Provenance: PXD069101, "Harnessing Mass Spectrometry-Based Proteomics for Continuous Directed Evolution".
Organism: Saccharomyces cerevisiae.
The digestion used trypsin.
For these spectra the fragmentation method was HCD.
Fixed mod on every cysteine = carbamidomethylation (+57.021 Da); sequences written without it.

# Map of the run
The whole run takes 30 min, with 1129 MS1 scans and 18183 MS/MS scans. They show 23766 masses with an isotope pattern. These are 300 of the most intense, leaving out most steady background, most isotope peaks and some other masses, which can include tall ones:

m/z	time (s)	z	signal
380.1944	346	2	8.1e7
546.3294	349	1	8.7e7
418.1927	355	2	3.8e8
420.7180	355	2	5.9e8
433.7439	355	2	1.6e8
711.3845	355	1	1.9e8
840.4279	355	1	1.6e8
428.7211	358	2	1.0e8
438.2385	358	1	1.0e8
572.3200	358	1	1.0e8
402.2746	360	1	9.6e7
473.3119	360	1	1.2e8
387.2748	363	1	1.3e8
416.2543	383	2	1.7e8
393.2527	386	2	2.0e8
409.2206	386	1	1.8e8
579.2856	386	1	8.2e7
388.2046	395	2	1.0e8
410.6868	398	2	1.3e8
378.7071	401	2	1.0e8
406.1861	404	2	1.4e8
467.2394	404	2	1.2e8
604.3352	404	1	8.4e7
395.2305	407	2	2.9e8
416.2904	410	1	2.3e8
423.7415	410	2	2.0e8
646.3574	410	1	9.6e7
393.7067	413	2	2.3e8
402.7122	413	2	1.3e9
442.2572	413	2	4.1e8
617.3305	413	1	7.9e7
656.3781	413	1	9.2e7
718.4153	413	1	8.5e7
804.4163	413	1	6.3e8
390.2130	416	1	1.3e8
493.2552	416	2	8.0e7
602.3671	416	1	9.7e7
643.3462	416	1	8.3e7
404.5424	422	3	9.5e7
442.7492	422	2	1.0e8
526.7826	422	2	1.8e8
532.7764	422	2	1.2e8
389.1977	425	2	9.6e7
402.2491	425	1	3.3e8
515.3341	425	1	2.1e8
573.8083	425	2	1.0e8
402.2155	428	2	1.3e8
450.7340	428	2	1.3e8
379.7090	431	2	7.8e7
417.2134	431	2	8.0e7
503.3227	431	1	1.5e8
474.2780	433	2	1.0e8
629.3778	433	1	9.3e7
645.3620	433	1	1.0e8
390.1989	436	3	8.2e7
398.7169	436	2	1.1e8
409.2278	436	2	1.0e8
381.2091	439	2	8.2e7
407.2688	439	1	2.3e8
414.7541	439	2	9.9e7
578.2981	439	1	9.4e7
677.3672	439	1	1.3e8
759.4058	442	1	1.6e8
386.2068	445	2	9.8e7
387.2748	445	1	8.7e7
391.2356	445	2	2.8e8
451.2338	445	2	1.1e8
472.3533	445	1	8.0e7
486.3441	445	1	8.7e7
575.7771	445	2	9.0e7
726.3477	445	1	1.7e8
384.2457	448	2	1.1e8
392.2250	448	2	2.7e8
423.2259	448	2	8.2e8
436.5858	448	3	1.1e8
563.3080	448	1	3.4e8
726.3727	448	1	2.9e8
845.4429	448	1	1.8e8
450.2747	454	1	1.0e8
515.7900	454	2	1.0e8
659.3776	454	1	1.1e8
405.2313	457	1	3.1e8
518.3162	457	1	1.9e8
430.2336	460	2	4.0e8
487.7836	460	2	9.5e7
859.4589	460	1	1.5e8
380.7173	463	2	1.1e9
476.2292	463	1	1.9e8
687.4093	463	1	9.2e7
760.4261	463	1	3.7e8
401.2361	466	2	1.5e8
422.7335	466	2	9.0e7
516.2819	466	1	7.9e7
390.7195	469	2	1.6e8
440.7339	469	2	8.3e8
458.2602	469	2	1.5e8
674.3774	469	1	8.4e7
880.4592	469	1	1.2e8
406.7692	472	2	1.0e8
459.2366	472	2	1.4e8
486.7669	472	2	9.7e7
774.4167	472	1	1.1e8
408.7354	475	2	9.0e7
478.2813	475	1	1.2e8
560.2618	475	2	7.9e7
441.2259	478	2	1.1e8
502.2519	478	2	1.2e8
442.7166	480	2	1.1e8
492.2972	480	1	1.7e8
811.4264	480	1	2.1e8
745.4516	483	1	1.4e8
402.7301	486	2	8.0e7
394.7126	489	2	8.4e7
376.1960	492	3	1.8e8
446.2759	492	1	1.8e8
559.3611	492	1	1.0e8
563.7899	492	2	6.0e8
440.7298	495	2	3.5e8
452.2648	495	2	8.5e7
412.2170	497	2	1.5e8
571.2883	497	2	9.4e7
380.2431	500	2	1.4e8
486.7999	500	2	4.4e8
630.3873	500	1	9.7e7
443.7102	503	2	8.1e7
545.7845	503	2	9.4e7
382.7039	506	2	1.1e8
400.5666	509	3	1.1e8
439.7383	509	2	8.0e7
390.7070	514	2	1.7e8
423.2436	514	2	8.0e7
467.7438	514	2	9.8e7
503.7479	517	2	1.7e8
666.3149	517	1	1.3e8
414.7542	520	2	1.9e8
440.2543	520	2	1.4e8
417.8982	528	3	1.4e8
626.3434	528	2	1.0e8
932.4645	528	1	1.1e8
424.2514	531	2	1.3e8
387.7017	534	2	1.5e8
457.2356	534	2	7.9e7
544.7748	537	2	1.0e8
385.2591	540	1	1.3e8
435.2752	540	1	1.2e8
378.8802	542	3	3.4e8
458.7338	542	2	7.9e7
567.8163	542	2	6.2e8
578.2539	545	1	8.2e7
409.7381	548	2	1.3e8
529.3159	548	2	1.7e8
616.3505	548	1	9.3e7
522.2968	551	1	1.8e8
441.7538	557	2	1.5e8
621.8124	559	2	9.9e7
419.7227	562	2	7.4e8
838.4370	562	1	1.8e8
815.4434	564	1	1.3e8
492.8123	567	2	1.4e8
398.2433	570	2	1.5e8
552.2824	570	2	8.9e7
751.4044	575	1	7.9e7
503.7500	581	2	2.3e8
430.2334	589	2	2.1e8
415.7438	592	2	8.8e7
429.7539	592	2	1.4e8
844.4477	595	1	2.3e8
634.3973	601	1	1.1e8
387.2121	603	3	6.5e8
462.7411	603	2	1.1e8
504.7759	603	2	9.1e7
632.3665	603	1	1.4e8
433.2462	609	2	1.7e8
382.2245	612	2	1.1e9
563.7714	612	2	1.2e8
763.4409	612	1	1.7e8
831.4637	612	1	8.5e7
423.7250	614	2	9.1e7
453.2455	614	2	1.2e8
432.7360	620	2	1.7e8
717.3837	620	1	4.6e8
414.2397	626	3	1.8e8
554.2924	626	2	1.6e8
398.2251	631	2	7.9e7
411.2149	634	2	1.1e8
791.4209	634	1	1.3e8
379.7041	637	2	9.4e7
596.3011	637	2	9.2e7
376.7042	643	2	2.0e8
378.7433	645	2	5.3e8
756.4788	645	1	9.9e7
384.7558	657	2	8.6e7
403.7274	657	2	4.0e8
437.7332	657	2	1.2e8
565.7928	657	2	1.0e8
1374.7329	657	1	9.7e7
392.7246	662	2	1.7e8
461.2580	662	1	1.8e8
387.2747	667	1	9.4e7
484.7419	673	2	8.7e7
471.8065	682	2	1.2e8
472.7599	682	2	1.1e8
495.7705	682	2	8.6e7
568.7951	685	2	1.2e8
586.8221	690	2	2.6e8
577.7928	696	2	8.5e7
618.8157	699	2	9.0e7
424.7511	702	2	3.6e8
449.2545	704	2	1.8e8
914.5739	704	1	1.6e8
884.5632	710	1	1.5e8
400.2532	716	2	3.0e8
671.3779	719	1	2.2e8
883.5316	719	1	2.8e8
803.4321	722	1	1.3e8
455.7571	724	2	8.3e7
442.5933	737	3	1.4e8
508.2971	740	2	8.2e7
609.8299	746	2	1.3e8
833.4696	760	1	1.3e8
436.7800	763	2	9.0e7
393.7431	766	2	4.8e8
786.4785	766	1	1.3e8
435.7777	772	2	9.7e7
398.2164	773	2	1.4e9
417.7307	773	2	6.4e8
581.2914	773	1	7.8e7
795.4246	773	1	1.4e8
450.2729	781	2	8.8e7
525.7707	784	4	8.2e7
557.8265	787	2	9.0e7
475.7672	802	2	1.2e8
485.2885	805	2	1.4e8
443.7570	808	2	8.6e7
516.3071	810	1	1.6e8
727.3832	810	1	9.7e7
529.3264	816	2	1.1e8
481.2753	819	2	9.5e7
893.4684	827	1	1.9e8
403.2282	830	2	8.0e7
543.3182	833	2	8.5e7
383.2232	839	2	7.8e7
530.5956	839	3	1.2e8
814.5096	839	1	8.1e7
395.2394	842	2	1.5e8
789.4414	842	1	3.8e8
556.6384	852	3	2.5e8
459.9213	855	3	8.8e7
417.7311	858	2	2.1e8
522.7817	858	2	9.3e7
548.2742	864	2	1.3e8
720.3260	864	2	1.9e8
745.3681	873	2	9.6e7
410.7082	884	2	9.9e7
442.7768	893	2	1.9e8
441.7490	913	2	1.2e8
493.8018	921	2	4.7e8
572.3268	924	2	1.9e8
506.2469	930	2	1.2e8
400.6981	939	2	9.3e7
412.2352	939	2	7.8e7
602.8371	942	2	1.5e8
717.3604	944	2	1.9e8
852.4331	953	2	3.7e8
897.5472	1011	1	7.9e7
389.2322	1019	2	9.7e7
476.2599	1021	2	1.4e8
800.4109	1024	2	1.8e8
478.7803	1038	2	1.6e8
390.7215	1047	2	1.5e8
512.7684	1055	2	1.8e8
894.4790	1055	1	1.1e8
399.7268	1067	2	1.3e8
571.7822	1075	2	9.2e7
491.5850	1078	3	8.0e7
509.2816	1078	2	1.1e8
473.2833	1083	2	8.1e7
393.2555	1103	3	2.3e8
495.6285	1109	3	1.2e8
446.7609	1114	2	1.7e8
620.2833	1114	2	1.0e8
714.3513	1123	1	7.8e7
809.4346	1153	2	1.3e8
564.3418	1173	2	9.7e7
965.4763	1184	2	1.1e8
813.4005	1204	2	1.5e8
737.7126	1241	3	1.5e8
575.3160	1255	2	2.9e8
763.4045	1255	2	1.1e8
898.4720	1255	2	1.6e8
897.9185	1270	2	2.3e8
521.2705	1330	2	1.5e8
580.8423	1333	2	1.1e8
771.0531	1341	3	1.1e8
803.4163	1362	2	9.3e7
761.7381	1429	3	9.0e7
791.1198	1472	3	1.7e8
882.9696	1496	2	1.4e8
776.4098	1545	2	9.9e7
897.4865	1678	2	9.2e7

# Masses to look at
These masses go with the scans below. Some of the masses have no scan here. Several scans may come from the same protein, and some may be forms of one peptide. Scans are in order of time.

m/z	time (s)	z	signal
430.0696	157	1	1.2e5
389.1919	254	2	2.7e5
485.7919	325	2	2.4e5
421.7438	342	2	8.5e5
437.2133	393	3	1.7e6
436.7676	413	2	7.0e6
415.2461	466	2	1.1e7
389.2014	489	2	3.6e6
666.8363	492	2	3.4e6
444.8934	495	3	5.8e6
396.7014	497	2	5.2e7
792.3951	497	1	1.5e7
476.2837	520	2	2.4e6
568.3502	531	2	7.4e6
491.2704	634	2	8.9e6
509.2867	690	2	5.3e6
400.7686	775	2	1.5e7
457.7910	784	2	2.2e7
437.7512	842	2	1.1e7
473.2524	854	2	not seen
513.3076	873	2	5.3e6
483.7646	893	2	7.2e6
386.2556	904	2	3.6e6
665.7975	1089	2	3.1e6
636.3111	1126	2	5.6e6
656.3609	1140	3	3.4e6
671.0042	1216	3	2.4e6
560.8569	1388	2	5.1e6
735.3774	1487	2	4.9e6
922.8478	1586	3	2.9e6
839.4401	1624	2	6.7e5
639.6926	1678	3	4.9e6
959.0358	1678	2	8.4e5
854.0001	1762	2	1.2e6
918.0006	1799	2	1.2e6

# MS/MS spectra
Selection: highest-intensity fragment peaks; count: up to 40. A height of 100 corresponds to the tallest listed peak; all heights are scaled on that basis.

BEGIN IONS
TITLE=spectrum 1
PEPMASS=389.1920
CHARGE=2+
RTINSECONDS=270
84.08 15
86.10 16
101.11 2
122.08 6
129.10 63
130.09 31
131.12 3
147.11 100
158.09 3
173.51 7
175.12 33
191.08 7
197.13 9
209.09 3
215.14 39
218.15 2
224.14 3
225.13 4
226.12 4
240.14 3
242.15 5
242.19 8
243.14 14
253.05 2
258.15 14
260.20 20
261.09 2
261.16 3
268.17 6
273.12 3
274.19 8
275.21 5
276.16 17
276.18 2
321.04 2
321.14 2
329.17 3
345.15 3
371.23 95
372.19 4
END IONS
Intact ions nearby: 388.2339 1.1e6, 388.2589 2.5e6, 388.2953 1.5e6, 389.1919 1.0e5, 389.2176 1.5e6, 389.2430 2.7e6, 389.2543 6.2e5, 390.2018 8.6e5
Match: no reliable match

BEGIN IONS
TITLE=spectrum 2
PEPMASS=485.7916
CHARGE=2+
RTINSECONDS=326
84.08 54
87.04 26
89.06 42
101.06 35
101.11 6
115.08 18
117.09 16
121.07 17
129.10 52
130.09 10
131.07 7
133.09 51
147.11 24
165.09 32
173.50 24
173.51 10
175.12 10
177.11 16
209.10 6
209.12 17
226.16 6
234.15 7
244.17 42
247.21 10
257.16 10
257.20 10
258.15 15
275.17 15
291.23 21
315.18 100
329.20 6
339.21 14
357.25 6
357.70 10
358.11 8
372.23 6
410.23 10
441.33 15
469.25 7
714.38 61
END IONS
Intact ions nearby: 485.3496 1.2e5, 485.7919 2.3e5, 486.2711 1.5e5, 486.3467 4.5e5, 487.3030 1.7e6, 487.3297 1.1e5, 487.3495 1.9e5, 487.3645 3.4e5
Match: KKPAAEGAAK
ID confidence: low
Other candidates: none in contention
From: Translation machinery-associated protein 22 (TMA22, P47089), if the peptide is right
Annotated peaks:
  84.08 imm K-17
  101.11 a1
  129.10 y1-18
  130.09 y1-17
  147.11 y1
  257.20 b2
  357.70 y8(2+)
  714.38 y8

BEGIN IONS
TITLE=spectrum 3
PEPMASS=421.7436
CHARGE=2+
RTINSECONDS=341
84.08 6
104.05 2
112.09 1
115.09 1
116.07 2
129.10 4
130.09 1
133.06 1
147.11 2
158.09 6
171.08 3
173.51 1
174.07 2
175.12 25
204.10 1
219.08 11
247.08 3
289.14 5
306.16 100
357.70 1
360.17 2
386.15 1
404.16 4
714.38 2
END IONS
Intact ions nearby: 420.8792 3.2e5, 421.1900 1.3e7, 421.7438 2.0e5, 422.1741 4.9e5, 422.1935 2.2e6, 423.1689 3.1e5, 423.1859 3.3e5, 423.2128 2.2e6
Match: KPAAEGAAK
ID confidence: fairly high
Other candidates: none in contention
From: Translation machinery-associated protein 22 (TMA22, P47089)
Annotated peaks:
  84.08 imm K-17
  129.10 y1-18
  130.09 y1-17
  147.11 y1
  357.70 y8(2+)
  714.38 y8

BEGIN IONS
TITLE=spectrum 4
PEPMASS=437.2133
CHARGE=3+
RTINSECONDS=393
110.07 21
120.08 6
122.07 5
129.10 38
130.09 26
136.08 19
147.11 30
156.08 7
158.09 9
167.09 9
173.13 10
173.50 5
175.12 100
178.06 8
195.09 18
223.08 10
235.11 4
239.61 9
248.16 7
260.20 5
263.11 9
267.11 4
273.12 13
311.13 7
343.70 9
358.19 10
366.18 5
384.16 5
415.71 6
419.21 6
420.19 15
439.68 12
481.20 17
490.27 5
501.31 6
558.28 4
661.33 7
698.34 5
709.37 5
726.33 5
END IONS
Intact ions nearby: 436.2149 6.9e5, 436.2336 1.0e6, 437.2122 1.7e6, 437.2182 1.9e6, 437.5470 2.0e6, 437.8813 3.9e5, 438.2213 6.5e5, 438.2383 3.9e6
Match: GHSSHDEQTAIK
ID confidence: fairly high
Other candidates: none in contention
From: 3'(2'),5'-bisphosphate nucleotidase (MET22, P32179)
Annotated peaks:
  110.07 imm H
  129.10 y1-18
  130.09 y1-17
  147.11 y1
  167.09 a2
  195.09 b2
  260.20 y2
  311.13 b6(2+)
  439.68 b8(2+)
  481.20 b9-18(2+)
  558.28 y10(2+)

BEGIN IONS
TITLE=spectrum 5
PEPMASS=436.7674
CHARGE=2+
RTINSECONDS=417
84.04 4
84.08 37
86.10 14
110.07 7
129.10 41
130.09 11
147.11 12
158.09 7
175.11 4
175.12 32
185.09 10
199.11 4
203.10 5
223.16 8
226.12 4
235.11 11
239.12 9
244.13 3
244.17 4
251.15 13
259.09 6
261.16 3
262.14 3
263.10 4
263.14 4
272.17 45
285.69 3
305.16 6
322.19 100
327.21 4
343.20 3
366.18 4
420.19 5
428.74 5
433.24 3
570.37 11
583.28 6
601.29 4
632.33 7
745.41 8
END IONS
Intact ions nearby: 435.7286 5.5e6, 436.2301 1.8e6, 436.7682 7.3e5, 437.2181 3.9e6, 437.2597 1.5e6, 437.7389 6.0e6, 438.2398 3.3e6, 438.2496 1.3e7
Match: TTVPTKPK with an M+1 precursor
ID confidence: low
Other candidates: none in contention
From: Elongation factor 1 alpha-like protein (HBS1, P32769), if the peptide is right
Annotated peaks:
  84.08 imm K-17
  129.10 y1-18
  130.09 y1-17
  147.11 y1
  175.11 a2
  185.09 b2-18
  203.10 b2
  244.17 y2
  285.69 y5(2+)
  570.37 y5

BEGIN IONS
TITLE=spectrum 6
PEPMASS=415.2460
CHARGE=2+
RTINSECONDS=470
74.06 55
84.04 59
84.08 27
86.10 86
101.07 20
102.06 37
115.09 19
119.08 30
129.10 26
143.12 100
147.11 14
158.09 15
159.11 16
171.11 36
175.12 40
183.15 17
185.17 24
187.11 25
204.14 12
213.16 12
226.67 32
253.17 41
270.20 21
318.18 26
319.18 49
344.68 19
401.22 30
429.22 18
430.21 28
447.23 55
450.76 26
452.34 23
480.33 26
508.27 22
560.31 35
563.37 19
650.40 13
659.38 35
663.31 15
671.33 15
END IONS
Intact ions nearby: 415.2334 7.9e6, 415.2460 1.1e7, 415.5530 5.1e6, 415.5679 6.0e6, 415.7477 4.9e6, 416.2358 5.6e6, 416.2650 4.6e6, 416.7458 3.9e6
Match: AVVIENGK
ID confidence: high
Other candidates: none in contention
From: Uncharacterized protein YNL134C (YNL134C, P53912)
Annotated peaks:
  84.04 imm E-18
  84.08 imm K-17
  86.10 imm L/I
  102.06 imm E
  129.10 y1-18
  143.12 a2
  147.11 y1
  171.11 b2
  187.11 y2-17
  204.14 y2
  318.18 y3
  429.22 y4-18
  560.31 y5
  659.38 y6

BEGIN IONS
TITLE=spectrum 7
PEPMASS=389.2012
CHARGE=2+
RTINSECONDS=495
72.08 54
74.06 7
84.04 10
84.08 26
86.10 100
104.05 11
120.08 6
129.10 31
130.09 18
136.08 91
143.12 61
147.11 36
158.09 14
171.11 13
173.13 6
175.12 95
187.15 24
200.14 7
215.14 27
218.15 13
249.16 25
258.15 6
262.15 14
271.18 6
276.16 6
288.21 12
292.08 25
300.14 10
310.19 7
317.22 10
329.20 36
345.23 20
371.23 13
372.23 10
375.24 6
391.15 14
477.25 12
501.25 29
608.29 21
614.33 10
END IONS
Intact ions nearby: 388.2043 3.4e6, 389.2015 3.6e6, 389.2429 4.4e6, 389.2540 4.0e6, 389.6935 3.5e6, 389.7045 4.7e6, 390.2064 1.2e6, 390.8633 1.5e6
Match: YLGDGPR
ID confidence: fairly high
Other candidates: none in contention
From: 26S proteasome regulatory subunit 4 homolog (RPT2, P40327)
Annotated peaks:
  86.10 imm L/I
  136.08 imm Y
  143.12 LG-28 internal
  158.09 y1-17
  171.11 LG internal
  175.12 y1
  249.16 a2
  329.20 y3
  501.25 y5
  614.33 y6

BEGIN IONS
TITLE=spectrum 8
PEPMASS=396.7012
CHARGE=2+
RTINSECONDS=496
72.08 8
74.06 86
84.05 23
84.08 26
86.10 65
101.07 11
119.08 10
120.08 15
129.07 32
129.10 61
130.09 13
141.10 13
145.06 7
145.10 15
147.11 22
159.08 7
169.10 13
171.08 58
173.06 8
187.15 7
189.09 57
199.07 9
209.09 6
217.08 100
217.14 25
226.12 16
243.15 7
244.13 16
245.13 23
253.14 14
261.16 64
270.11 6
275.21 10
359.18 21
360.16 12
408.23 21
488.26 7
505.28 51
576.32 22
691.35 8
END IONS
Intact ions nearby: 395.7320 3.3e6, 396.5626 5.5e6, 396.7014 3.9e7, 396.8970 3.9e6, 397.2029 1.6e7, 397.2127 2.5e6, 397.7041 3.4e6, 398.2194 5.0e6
Match: TDAPFNK
ID confidence: high
Other candidates: none in contention
From: Large ribosomal subunit protein eL18B (RPL18B, P0CX50)
Annotated peaks:
  74.06 a1
  84.08 imm K-17
  120.08 imm F
  129.10 y1-18
  130.09 y1-17
  141.10 AP-28 internal
  147.11 y1
  169.10 AP internal
  189.09 a2
  199.07 b2-18
  217.08 b2
  217.14 PF-28 internal
  243.15 y2-18
  244.13 y2-17
  245.13 PF internal
  253.14 y4(2+)
  261.16 y2
  270.11 b3-18
  359.18 PFN internal
  408.23 y3
  488.26 y4-17
  505.28 y4
  576.32 y5
  691.35 y6

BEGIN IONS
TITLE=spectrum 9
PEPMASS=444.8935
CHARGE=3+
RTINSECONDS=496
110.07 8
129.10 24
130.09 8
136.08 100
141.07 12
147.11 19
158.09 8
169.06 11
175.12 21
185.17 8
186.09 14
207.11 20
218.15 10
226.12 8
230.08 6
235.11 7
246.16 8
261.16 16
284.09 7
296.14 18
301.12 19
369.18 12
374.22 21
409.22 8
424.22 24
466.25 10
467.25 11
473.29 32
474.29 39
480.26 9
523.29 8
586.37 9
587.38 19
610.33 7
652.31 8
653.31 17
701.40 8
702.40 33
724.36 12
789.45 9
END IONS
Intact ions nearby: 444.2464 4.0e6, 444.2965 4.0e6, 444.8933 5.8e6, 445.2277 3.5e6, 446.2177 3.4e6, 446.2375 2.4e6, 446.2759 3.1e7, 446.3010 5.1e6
Match: TGHIAADGSVYNK
ID confidence: high
Other candidates: none in contention
From: Hexokinase-1 (HXK1, P04806)
Annotated peaks:
  110.07 imm H
  129.10 y1-18
  130.09 y1-17
  136.08 imm Y
  141.07 b2-18
  147.11 y1
  261.16 y2
  296.14 b3
  409.22 b4
  424.22 y3
  480.26 b5
  523.29 y4
  610.33 y5

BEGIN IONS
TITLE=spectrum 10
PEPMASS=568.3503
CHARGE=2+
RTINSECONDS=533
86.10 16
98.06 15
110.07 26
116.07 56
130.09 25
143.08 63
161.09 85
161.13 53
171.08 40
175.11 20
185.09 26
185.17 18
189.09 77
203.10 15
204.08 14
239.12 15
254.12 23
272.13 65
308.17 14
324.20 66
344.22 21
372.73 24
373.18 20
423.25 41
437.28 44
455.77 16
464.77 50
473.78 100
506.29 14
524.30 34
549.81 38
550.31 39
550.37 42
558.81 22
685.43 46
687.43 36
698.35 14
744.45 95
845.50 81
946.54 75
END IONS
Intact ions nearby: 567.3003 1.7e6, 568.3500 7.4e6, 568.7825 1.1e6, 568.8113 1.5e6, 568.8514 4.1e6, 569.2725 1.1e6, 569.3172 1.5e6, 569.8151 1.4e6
Match: VITHPIAGTVK
ID confidence: low
Other candidates: none in contention
From: Anthranilate synthase component 1 (TRP2, P00899), if the peptide is right
Annotated peaks:
  86.10 imm L/I
  110.07 imm H
  130.09 y1-17
  185.17 a2
  685.43 y7

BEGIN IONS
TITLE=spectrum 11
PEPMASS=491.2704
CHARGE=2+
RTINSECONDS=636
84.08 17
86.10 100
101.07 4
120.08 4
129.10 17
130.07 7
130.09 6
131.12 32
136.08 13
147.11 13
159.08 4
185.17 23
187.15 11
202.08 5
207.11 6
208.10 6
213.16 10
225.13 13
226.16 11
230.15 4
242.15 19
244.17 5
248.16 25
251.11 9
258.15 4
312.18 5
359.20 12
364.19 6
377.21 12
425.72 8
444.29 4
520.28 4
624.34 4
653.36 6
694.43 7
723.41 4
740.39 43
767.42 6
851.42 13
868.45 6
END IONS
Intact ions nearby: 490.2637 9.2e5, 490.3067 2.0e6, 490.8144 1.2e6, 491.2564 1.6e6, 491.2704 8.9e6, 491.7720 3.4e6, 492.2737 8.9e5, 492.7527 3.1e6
Match: LQSYIETK
ID confidence: high
Other candidates: none in contention
From: Acetylornithine aminotransferase, mitochondrial (ARG8, P18544)
Annotated peaks:
  84.08 imm K-17
  86.10 imm L/I
  101.07 imm Q
  129.10 y1-18
  130.09 y1-17
  136.08 imm Y
  147.11 y1
  225.13 b2-17
  230.15 y2-18
  242.15 b2
  248.16 y2
  251.11 SY internal
  359.20 y3-18
  364.19 SYI internal
  377.21 y3
  425.72 y7-18(2+)
  653.36 y5
  740.39 y6
  851.42 y7-17
  868.45 y7

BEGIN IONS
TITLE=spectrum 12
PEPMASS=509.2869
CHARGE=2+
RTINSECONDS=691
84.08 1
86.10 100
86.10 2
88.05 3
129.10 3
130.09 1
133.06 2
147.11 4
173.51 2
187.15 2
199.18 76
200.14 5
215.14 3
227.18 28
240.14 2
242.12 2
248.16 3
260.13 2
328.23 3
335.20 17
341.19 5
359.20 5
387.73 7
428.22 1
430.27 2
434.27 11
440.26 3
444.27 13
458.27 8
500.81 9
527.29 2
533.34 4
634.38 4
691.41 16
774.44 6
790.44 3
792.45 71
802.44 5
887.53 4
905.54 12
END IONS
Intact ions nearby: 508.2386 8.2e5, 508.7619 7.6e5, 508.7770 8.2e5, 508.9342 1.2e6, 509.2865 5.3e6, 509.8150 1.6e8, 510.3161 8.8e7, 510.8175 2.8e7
Match: NLSQESVLK
ID confidence: fairly high
Other candidates: none in contention
From: ER membrane protein complex subunit 2 (EMC2, P47133)
Annotated peaks:
  84.08 imm K-17
  86.10 imm L/I
  129.10 y1-18
  130.09 y1-17
  147.11 y1
  200.14 a2
  215.14 y4-17(2+)
  790.44 y7

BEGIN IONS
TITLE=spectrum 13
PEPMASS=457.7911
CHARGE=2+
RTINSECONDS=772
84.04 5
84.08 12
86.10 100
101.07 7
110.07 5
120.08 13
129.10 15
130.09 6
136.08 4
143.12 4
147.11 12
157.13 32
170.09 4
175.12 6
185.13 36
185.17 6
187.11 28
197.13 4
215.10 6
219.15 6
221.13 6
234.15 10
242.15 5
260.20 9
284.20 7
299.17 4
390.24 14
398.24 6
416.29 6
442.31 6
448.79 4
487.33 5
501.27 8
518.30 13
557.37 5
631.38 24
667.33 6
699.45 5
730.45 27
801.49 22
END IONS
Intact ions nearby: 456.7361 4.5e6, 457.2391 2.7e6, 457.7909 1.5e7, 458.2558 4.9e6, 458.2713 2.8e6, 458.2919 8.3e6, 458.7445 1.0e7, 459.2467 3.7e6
Match: IAVLQGVSK
ID confidence: high
Other candidates: none in contention
From: Sulfite reductase [NADPH] subunit beta (MET5, P47169)
Annotated peaks:
  84.04 imm Q-17
  84.08 imm K-17
  86.10 imm L/I
  101.07 imm Q
  129.10 y1-18
  130.09 y1-17
  147.11 y1
  157.13 a2
  185.13 b2
  187.11 y4-17(2+)
  234.15 y2
  242.15 LQ internal
  284.20 b3
  299.17 LQG internal
  390.24 y4
  398.24 VLQG internal
  448.79 precursor-18(2+)
  501.27 y5-17
  518.30 y5
  631.38 y6
  730.45 y7
  801.49 y8

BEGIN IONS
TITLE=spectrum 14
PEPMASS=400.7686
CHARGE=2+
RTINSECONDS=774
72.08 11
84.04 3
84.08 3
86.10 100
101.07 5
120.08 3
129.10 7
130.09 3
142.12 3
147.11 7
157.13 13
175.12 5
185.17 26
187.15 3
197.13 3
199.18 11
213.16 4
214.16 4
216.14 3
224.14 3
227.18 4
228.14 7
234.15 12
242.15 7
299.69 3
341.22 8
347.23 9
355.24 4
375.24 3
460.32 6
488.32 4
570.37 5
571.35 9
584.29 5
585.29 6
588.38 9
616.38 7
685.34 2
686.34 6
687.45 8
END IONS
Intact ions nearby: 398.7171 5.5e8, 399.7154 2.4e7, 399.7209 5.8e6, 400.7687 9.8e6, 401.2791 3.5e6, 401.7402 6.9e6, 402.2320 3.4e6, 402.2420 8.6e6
Match: IVQLLSK
ID confidence: high
Other candidates: none in contention
From: Sulfite reductase [NADPH] subunit beta (MET5, P47169) (or a close relative)
Annotated peaks:
  72.08 imm V
  84.04 imm Q-17
  84.08 imm K-17
  86.10 imm L/I
  101.07 imm Q
  129.10 y1-18
  130.09 y1-17
  147.11 y1
  185.17 a2
  199.18 LL-28 internal
  213.16 b2
  214.16 QL-28 internal
  216.14 y2-18
  227.18 LL internal
  228.14 VQ internal
  234.15 y2
  242.15 QL internal
  341.22 b3
  347.23 y3
  355.24 QLL internal
  460.32 y4
  570.37 y5-18
  571.35 y5-17
  588.38 y5
  687.45 y6

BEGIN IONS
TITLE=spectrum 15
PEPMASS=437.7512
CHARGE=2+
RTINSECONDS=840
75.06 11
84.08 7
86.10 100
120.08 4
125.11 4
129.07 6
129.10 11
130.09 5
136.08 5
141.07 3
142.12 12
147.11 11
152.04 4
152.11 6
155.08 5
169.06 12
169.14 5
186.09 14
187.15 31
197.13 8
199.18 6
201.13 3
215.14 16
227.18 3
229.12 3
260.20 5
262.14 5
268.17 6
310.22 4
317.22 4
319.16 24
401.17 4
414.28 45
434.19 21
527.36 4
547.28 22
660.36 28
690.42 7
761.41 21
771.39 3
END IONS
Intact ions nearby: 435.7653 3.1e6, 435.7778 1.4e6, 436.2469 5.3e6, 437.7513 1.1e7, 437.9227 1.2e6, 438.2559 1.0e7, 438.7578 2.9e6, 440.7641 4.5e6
Match: LTLLDGDK
ID confidence: high
Other candidates: none in contention
From: Secreted protein CSS1 (CSS1, P40442) (or a close relative)
Annotated peaks:
  84.08 imm K-17
  86.10 imm L/I
  129.10 y1-18
  130.09 y1-17
  147.11 y1
  187.15 a2
  197.13 b2-18
  199.18 LL-28 internal
  201.13 LD-28 internal
  215.14 b2
  227.18 LL internal
  229.12 LD internal
  262.14 y2
  310.22 b3-18
  319.16 y3
  401.17 LDGD internal
  434.19 y4
  547.28 y5
  660.36 y6
  761.41 y7

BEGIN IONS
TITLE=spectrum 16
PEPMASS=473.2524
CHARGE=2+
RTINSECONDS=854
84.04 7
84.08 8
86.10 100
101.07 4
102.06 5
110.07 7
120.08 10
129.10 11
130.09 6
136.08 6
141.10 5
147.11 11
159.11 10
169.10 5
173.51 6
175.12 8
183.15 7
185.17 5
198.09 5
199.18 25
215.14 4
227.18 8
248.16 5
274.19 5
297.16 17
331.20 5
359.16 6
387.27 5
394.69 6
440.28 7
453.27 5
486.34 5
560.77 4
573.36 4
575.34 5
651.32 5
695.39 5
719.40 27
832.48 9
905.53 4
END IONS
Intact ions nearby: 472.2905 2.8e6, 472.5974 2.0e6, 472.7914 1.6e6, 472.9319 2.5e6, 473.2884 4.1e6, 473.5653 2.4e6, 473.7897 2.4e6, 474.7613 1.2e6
Match: no confident match

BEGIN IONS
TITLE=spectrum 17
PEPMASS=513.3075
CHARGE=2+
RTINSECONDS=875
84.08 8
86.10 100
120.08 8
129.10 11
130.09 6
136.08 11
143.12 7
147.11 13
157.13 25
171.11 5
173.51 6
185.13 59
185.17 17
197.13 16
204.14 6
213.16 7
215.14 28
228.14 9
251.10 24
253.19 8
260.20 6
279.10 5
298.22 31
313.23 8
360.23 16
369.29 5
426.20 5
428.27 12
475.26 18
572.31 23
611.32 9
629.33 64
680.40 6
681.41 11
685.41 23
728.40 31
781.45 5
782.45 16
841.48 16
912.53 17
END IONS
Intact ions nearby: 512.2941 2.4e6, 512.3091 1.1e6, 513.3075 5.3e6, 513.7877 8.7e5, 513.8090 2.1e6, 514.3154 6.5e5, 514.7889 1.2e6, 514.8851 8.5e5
Match: IALVGPN[+0.9840]GVGK
ID confidence: high
Other candidates: none in contention
From: ABC transporter ATP-binding protein ARB1 (ARB1, P40024)
Annotated peaks:
  84.08 imm K-17
  86.10 imm L/I
  129.10 y1-18
  130.09 y1-17
  147.11 y1
  157.13 a2
  185.13 b2
  185.17 LV-28 internal
  204.14 y2
  213.16 LV internal
  298.22 b3
  360.23 y4
  426.20 PN[+0.9840]GVG internal
  475.26 y5
  572.31 y6
  629.33 y7
  728.40 y8
  841.48 y9
  912.53 y10

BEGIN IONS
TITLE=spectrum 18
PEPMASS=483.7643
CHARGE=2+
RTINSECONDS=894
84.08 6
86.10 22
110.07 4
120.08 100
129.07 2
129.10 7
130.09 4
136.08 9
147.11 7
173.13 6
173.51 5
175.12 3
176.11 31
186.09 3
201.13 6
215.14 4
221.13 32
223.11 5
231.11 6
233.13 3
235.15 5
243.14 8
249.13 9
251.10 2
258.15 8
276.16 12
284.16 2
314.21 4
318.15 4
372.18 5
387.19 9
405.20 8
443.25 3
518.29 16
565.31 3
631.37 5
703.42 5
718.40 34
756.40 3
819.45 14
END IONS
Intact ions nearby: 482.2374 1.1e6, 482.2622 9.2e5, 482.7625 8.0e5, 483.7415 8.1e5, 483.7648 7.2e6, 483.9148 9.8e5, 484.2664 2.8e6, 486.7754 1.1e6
Match: FTSILEEK
ID confidence: high
Other candidates: none in contention
From: Acetylornithine aminotransferase, mitochondrial (ARG8, P18544)
Annotated peaks:
  84.08 imm K-17
  86.10 imm L/I
  120.08 imm F
  129.10 y1-18
  130.09 y1-17
  147.11 y1
  173.13 SI-28 internal
  201.13 SI internal
  215.14 LE-28 internal
  221.13 a2
  231.11 b2-18
  243.14 LE internal
  249.13 b2
  258.15 y2-18
  276.16 y2
  314.21 SIL internal
  318.15 b3-18
  372.18 LEE internal
  387.19 y3-18
  405.20 y3
  443.25 SILE internal
  518.29 y4
  631.37 y5
  718.40 y6
  819.45 y7

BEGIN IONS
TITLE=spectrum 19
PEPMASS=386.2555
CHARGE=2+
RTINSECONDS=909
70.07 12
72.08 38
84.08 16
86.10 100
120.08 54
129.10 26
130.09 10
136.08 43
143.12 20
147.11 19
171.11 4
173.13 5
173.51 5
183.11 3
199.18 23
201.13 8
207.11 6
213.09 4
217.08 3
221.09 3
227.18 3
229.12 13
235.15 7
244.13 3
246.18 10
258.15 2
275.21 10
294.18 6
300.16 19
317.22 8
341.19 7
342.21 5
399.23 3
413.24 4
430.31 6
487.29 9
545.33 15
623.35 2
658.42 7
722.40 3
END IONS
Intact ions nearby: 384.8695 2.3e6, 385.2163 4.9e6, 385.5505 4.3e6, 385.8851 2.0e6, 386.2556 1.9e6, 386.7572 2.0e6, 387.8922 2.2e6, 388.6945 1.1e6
Match: LIDLAVK
ID confidence: high
Other candidates: none in contention
From: Coatomer subunit beta (SEC26, P41810)
Annotated peaks:
  72.08 imm V
  84.08 imm K-17
  86.10 imm L/I
  129.10 y1-18
  130.09 y1-17
  143.12 AV-28 internal
  147.11 y1
  171.11 AV internal
  199.18 a2
  201.13 ID-28 internal
  227.18 b2
  229.12 ID internal
  246.18 y2
  300.16 DLA internal
  317.22 y3
  342.21 b3
  399.23 DLAV internal
  413.24 IDLA internal
  430.31 y4
  545.33 y5
  658.42 y6

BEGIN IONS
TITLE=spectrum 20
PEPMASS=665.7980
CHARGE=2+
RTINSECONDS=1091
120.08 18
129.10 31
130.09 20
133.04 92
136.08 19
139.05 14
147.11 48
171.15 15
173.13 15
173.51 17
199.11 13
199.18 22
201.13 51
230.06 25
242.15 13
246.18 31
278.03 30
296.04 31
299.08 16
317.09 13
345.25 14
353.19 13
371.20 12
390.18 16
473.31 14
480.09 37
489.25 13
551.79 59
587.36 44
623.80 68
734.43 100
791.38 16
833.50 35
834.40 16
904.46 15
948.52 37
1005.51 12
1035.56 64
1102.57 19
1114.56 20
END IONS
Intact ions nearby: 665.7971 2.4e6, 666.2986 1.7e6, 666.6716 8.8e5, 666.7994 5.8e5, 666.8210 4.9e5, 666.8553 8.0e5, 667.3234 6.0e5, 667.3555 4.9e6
Match: no confident match

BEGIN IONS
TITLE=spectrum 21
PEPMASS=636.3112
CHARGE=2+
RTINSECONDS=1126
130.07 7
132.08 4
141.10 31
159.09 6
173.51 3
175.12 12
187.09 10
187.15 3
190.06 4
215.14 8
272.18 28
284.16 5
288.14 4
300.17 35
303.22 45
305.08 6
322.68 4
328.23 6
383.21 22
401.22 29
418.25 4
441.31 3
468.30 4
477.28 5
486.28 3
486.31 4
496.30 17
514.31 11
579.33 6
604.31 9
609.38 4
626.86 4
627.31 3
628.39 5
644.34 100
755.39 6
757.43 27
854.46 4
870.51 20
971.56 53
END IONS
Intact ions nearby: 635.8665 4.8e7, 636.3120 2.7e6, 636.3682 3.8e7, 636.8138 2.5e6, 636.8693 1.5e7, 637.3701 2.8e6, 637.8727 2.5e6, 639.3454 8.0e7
Match: [+42.0106]-M[+15.9949]DLVNHLTDR
ID confidence: fairly high
Other candidates: none in contention
From: ATP phosphoribosyltransferase (HIS1, P00498)
Annotated peaks:
  175.12 y1
  190.06 b1
  305.08 b2
  604.31 precursor-64(2+)
  755.39 y6
  854.46 y7

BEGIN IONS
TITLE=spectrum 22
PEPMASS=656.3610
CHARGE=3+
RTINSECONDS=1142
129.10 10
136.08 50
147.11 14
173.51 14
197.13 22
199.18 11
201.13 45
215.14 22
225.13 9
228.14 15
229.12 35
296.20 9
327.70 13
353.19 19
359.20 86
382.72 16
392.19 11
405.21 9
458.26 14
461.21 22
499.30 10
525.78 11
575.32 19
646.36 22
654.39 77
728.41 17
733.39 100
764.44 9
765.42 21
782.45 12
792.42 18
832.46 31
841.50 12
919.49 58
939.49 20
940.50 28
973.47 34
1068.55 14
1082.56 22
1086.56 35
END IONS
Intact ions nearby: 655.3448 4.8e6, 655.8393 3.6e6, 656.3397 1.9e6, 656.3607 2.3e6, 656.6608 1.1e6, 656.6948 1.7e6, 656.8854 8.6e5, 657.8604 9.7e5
Match: ILDKMEADGLVQPVVPDK
ID confidence: fairly high
Other candidates: none in contention
From: ABC transporter ATP-binding protein ARB1 (ARB1, P40024)
Annotated peaks:
  129.10 y1-18
  147.11 y1
  199.18 a2
  296.20 PVV internal
  327.70 y6(2+)
  359.20 y3
  382.72 y7-18(2+)
  458.26 y4
  575.32 y11-17(2+)
  654.39 y6
  764.44 y7-18
  765.42 y7-17
  782.45 y7
  973.47 b9
  1068.55 b10-18
  1086.56 b10

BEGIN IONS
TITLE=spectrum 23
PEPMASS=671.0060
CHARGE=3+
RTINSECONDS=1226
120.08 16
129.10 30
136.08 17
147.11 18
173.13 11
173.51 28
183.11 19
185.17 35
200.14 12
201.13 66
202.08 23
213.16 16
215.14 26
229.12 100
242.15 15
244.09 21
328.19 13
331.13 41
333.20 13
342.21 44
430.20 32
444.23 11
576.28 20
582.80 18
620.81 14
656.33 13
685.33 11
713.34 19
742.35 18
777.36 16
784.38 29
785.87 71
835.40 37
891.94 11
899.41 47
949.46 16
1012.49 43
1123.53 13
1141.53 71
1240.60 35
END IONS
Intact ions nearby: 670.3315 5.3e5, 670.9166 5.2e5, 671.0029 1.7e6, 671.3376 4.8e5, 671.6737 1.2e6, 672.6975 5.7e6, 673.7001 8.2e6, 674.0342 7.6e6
Match: IDIVSNEVEIDAHDQWK
ID confidence: fairly high
Other candidates: none in contention
From: Polyol phosphate phosphatase PYP1 (PYP1, P53981)
Annotated peaks:
  129.10 y1-18
  147.11 y1
  185.17 IV-28 internal
  201.13 a2
  202.08 SN internal
  213.16 IV internal
  229.12 b2
  244.09 NE internal
  328.19 DIV internal
  331.13 SNE internal
  333.20 y2
  342.21 b3
  430.20 VSNE internal
  444.23 y3-17
  576.28 y4
  620.81 y10(2+)
  685.33 y11(2+)
  713.34 y5
  742.35 y12(2+)
  784.38 y6
  785.87 y13(2+)
  835.40 y14(2+)
  891.94 y15(2+)
  899.41 y7
  949.46 y16(2+)
  1012.49 y8
  1123.53 y9-18
  1141.53 y9
  1240.60 y10

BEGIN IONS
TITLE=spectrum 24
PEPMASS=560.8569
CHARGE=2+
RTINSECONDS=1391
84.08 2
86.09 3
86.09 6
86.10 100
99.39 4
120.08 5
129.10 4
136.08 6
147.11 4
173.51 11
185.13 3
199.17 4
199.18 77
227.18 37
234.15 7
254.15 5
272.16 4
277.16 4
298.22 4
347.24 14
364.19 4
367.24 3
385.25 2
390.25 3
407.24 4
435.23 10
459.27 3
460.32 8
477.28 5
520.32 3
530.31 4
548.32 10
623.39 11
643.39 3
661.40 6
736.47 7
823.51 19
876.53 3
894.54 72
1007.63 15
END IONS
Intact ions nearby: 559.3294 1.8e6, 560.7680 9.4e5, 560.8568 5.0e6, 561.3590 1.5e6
Match: ILASLYILSK
ID confidence: high
Other candidates: none in contention
From: Elongation factor Tu, mitochondrial (TUF1, P02992)
Annotated peaks:
  84.08 imm K-17
  86.10 imm L/I
  129.10 y1-18
  136.08 imm Y
  147.11 y1
  185.13 LA internal
  199.18 a2
  227.18 b2
  234.15 y2
  254.15 LAS-18 internal
  272.16 LAS internal
  277.16 LY internal
  298.22 b3
  347.24 y3
  364.19 SLY internal
  367.24 b4-18
  385.25 b4
  390.25 LYI internal
  435.23 ASLY internal
  460.32 y4
  477.28 SLYI internal
  623.39 y5
  643.39 b6-18
  661.40 b6
  736.47 y6
  823.51 y7
  876.53 y8-18
  894.54 y8
  1007.63 y9

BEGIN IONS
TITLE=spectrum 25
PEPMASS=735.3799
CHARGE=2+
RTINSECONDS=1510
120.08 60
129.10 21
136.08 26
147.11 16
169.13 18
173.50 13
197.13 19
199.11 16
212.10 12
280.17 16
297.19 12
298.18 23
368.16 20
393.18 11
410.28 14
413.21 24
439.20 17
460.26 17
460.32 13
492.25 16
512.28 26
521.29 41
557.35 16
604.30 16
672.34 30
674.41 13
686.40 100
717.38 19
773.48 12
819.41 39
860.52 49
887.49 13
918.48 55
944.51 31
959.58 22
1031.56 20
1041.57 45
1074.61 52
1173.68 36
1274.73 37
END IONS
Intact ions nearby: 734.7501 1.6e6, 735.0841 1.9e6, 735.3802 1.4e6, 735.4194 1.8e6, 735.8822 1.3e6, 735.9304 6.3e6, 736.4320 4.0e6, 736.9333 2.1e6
Match: YGFAIVFPDTSPR
ID confidence: high
Other candidates: none in contention
From: S-formylglutathione hydrolase (YJL068C, P40363)
Annotated peaks:
  120.08 imm F
  136.08 imm Y
  368.16 b3
  439.20 b4
  460.26 y4
  672.34 y6
  819.41 y7
  918.48 y8
  1031.56 y9

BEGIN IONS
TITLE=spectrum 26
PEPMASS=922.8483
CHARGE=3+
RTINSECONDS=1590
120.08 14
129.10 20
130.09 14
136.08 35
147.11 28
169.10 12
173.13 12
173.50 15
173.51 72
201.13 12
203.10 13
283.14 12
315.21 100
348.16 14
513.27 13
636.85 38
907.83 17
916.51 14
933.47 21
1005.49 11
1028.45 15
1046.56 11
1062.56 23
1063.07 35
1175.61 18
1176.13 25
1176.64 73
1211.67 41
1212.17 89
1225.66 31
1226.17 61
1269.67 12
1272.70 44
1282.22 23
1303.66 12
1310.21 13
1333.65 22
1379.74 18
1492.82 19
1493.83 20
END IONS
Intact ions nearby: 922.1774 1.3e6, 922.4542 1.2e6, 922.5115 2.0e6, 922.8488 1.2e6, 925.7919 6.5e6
Match: not identified

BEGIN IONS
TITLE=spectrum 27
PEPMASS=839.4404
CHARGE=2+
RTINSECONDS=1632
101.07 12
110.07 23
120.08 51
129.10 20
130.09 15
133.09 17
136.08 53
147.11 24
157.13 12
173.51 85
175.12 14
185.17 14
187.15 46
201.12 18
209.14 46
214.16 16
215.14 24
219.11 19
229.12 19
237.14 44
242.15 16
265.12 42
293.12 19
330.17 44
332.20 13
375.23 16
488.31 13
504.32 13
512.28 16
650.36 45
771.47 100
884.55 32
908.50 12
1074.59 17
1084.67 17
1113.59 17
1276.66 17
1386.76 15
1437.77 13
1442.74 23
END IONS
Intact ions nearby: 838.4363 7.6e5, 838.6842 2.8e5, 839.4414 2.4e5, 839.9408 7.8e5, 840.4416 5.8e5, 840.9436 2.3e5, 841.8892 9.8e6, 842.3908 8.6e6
Match: YEGDESLIPSVLDLK
ID confidence: high
Other candidates: none in contention
From: rDNA transcriptional regulator POL5 (POL5, P39985)
Annotated peaks:
  129.10 y1-18
  130.09 y1-17
  136.08 imm Y
  147.11 y1
  265.12 a2
  293.12 b2
  330.17 ESL internal
  375.23 y3
  488.31 y4
  512.28 PSVLD internal
  771.47 y7
  884.55 y8
  1084.67 y10

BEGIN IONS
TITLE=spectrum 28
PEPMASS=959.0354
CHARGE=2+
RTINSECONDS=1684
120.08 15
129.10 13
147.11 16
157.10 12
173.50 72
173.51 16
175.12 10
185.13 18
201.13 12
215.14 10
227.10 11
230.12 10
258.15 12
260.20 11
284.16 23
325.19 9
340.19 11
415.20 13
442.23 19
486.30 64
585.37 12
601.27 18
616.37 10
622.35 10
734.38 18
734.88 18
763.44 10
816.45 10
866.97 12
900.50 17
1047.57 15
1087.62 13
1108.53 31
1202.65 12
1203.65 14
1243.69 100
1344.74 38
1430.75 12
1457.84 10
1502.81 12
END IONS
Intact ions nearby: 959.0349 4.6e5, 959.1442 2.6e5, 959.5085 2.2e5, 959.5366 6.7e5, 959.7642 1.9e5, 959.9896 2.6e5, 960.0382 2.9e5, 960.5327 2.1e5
Match: IATSSLTPVFHFLNLEK
ID confidence: high
Other candidates: none in contention
From: Sulfite reductase [NADPH] subunit beta (MET5, P47169)
Annotated peaks:
  120.08 imm F
  129.10 y1-18
  147.11 y1
  185.13 b2
  201.13 SL internal
  215.14 LT internal
  258.15 y2-18
  442.23 b5-18
  616.37 y5
  622.35 y10(2+)
  763.44 y6
  816.45 y14(2+)
  866.97 y15(2+)
  900.50 y7
  1047.57 y8
  1243.69 y10
  1344.74 y11
  1457.84 y12

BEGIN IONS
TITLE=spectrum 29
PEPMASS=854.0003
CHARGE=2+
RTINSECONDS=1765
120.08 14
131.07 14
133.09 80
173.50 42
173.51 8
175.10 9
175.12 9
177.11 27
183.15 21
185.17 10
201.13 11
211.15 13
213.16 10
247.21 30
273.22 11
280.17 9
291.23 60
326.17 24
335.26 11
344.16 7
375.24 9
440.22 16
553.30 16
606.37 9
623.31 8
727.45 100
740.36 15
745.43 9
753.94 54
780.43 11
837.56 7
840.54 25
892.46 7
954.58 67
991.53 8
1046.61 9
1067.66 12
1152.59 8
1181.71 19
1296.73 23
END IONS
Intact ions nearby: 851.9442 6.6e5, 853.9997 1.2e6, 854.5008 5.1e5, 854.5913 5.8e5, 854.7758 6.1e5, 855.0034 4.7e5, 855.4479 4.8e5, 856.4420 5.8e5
Match: LSPLDNINLPAALLSR
ID confidence: high
Other candidates: none in contention
From: DNA replication licensing factor MCM7 (MCM7, P38132)
Annotated peaks:
  175.12 y1
  183.15 PL-28 internal
  201.13 b2
  211.15 PL internal
  280.17 b3-18
  326.17 PLD internal
  375.24 y3
  440.22 PLDN internal
  553.30 PLDNI internal
  623.31 b6-17
  727.45 y7
  745.43 y14-17(2+)
  753.94 y14(2+)
  840.54 y8
  954.58 y9
  1067.66 y10
  1181.71 y11
  1296.73 y12

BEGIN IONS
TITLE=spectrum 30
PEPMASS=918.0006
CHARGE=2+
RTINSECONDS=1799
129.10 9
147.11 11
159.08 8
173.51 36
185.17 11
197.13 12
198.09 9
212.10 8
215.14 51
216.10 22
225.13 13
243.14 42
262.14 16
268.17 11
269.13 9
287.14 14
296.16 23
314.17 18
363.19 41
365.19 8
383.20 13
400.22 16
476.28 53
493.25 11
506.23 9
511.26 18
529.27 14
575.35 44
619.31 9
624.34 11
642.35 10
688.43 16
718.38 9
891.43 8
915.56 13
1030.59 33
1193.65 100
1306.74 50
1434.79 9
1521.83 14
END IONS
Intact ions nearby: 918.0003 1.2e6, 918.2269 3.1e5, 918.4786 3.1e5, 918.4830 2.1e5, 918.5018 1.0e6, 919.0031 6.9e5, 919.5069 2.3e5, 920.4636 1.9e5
Match: ELASQIYDNLIVLTDK
ID confidence: high
Other candidates: none in contention
From: ATP-dependent RNA helicase DBP3 (DBP3, P20447)
Annotated peaks:
  129.10 y1-18
  147.11 y1
  159.08 AS internal
  198.09 SQ-18 internal
  215.14 a2
  216.10 SQ internal
  225.13 b2-18
  243.14 b2
  262.14 y2
  269.13 ASQ-18 internal
  287.14 ASQ internal
  296.16 b3-18
  314.17 b3
  363.19 y3
  383.20 b4-18
  400.22 LASQ internal
  476.28 y4
  506.23 IYDN internal
  511.26 b5-18
  529.27 b5
  575.35 y5
  624.34 b6-18
  642.35 b6
  688.43 y6
  915.56 y8
  1030.59 y9
  1193.65 y10
  1306.74 y11
  1434.79 y12
  1521.83 y13

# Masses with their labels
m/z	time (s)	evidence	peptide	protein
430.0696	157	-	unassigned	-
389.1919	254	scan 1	unassigned	-
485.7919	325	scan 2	KKPAAEGAAK (uncertain)	TMA22, if the peptide is right
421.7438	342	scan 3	KPAAEGAAK	TMA22
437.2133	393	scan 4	GHSSHDEQTAIK	MET22
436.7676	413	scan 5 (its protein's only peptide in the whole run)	TTVPTKPK with an M+1 precursor (uncertain)	HBS1, if the peptide is right (rests on one peptide)
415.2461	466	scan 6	AVVIENGK	YNL134C
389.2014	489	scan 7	YLGDGPR	RPT2
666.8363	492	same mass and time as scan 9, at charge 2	TGHIAADGSVYNK	HXK1
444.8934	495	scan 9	TGHIAADGSVYNK	HXK1
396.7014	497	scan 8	TDAPFNK	RPL18B
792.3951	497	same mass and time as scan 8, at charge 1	TDAPFNK	RPL18B
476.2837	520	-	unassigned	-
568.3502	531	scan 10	VITHPIAGTVK (uncertain)	TRP2, if the peptide is right
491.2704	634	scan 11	LQSYIETK	ARG8
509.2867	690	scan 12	NLSQESVLK	EMC2
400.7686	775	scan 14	IVQLLSK	MET5 (or a close relative)
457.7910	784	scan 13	IAVLQGVSK	MET5
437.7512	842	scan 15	LTLLDGDK	CSS1 (or a close relative)
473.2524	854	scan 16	unassigned	-
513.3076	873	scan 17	IALVGPN[+0.9840]GVGK	ARB1
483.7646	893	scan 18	FTSILEEK	ARG8
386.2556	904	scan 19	LIDLAVK	SEC26
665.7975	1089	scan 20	unassigned	-
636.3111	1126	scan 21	[+42.0106]-M[+15.9949]DLVNHLTDR	HIS1
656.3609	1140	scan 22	ILDKMEADGLVQPVVPDK	ARB1
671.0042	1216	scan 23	IDIVSNEVEIDAHDQWK	PYP1
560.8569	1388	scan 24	ILASLYILSK	TUF1
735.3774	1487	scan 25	YGFAIVFPDTSPR	YJL068C
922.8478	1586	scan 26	unassigned	-
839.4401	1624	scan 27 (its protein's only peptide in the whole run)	YEGDESLIPSVLDLK	POL5 (rests on one peptide)
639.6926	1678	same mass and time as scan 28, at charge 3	IATSSLTPVFHFLNLEK	MET5
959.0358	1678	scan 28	IATSSLTPVFHFLNLEK	MET5
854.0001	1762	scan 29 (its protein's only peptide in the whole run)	LSPLDNINLPAALLSR	MCM7 (rests on one peptide)
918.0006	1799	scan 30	ELASQIYDNLIVLTDK	DBP3

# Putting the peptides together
- Scans 11 and 18: 2 peptides of Acetylornithine aminotransferase, mitochondrial (ARG8, P18544). These scans cover residues 14-21 and 195-202 of its 423 residues.
- Scans 13, 14 and 28: 3 peptides of Sulfite reductase [NADPH] subunit beta (MET5, P47169). These scans cover residues 139-155, 250-258 and 416-422 of its 1442 residues. 1 of the peptides could also come from a close relative.
- Scans 17 and 22: 2 peptides of ABC transporter ATP-binding protein ARB1 (ARB1, P40024). These scans cover residues 359-376 and 424-434 of its 610 residues.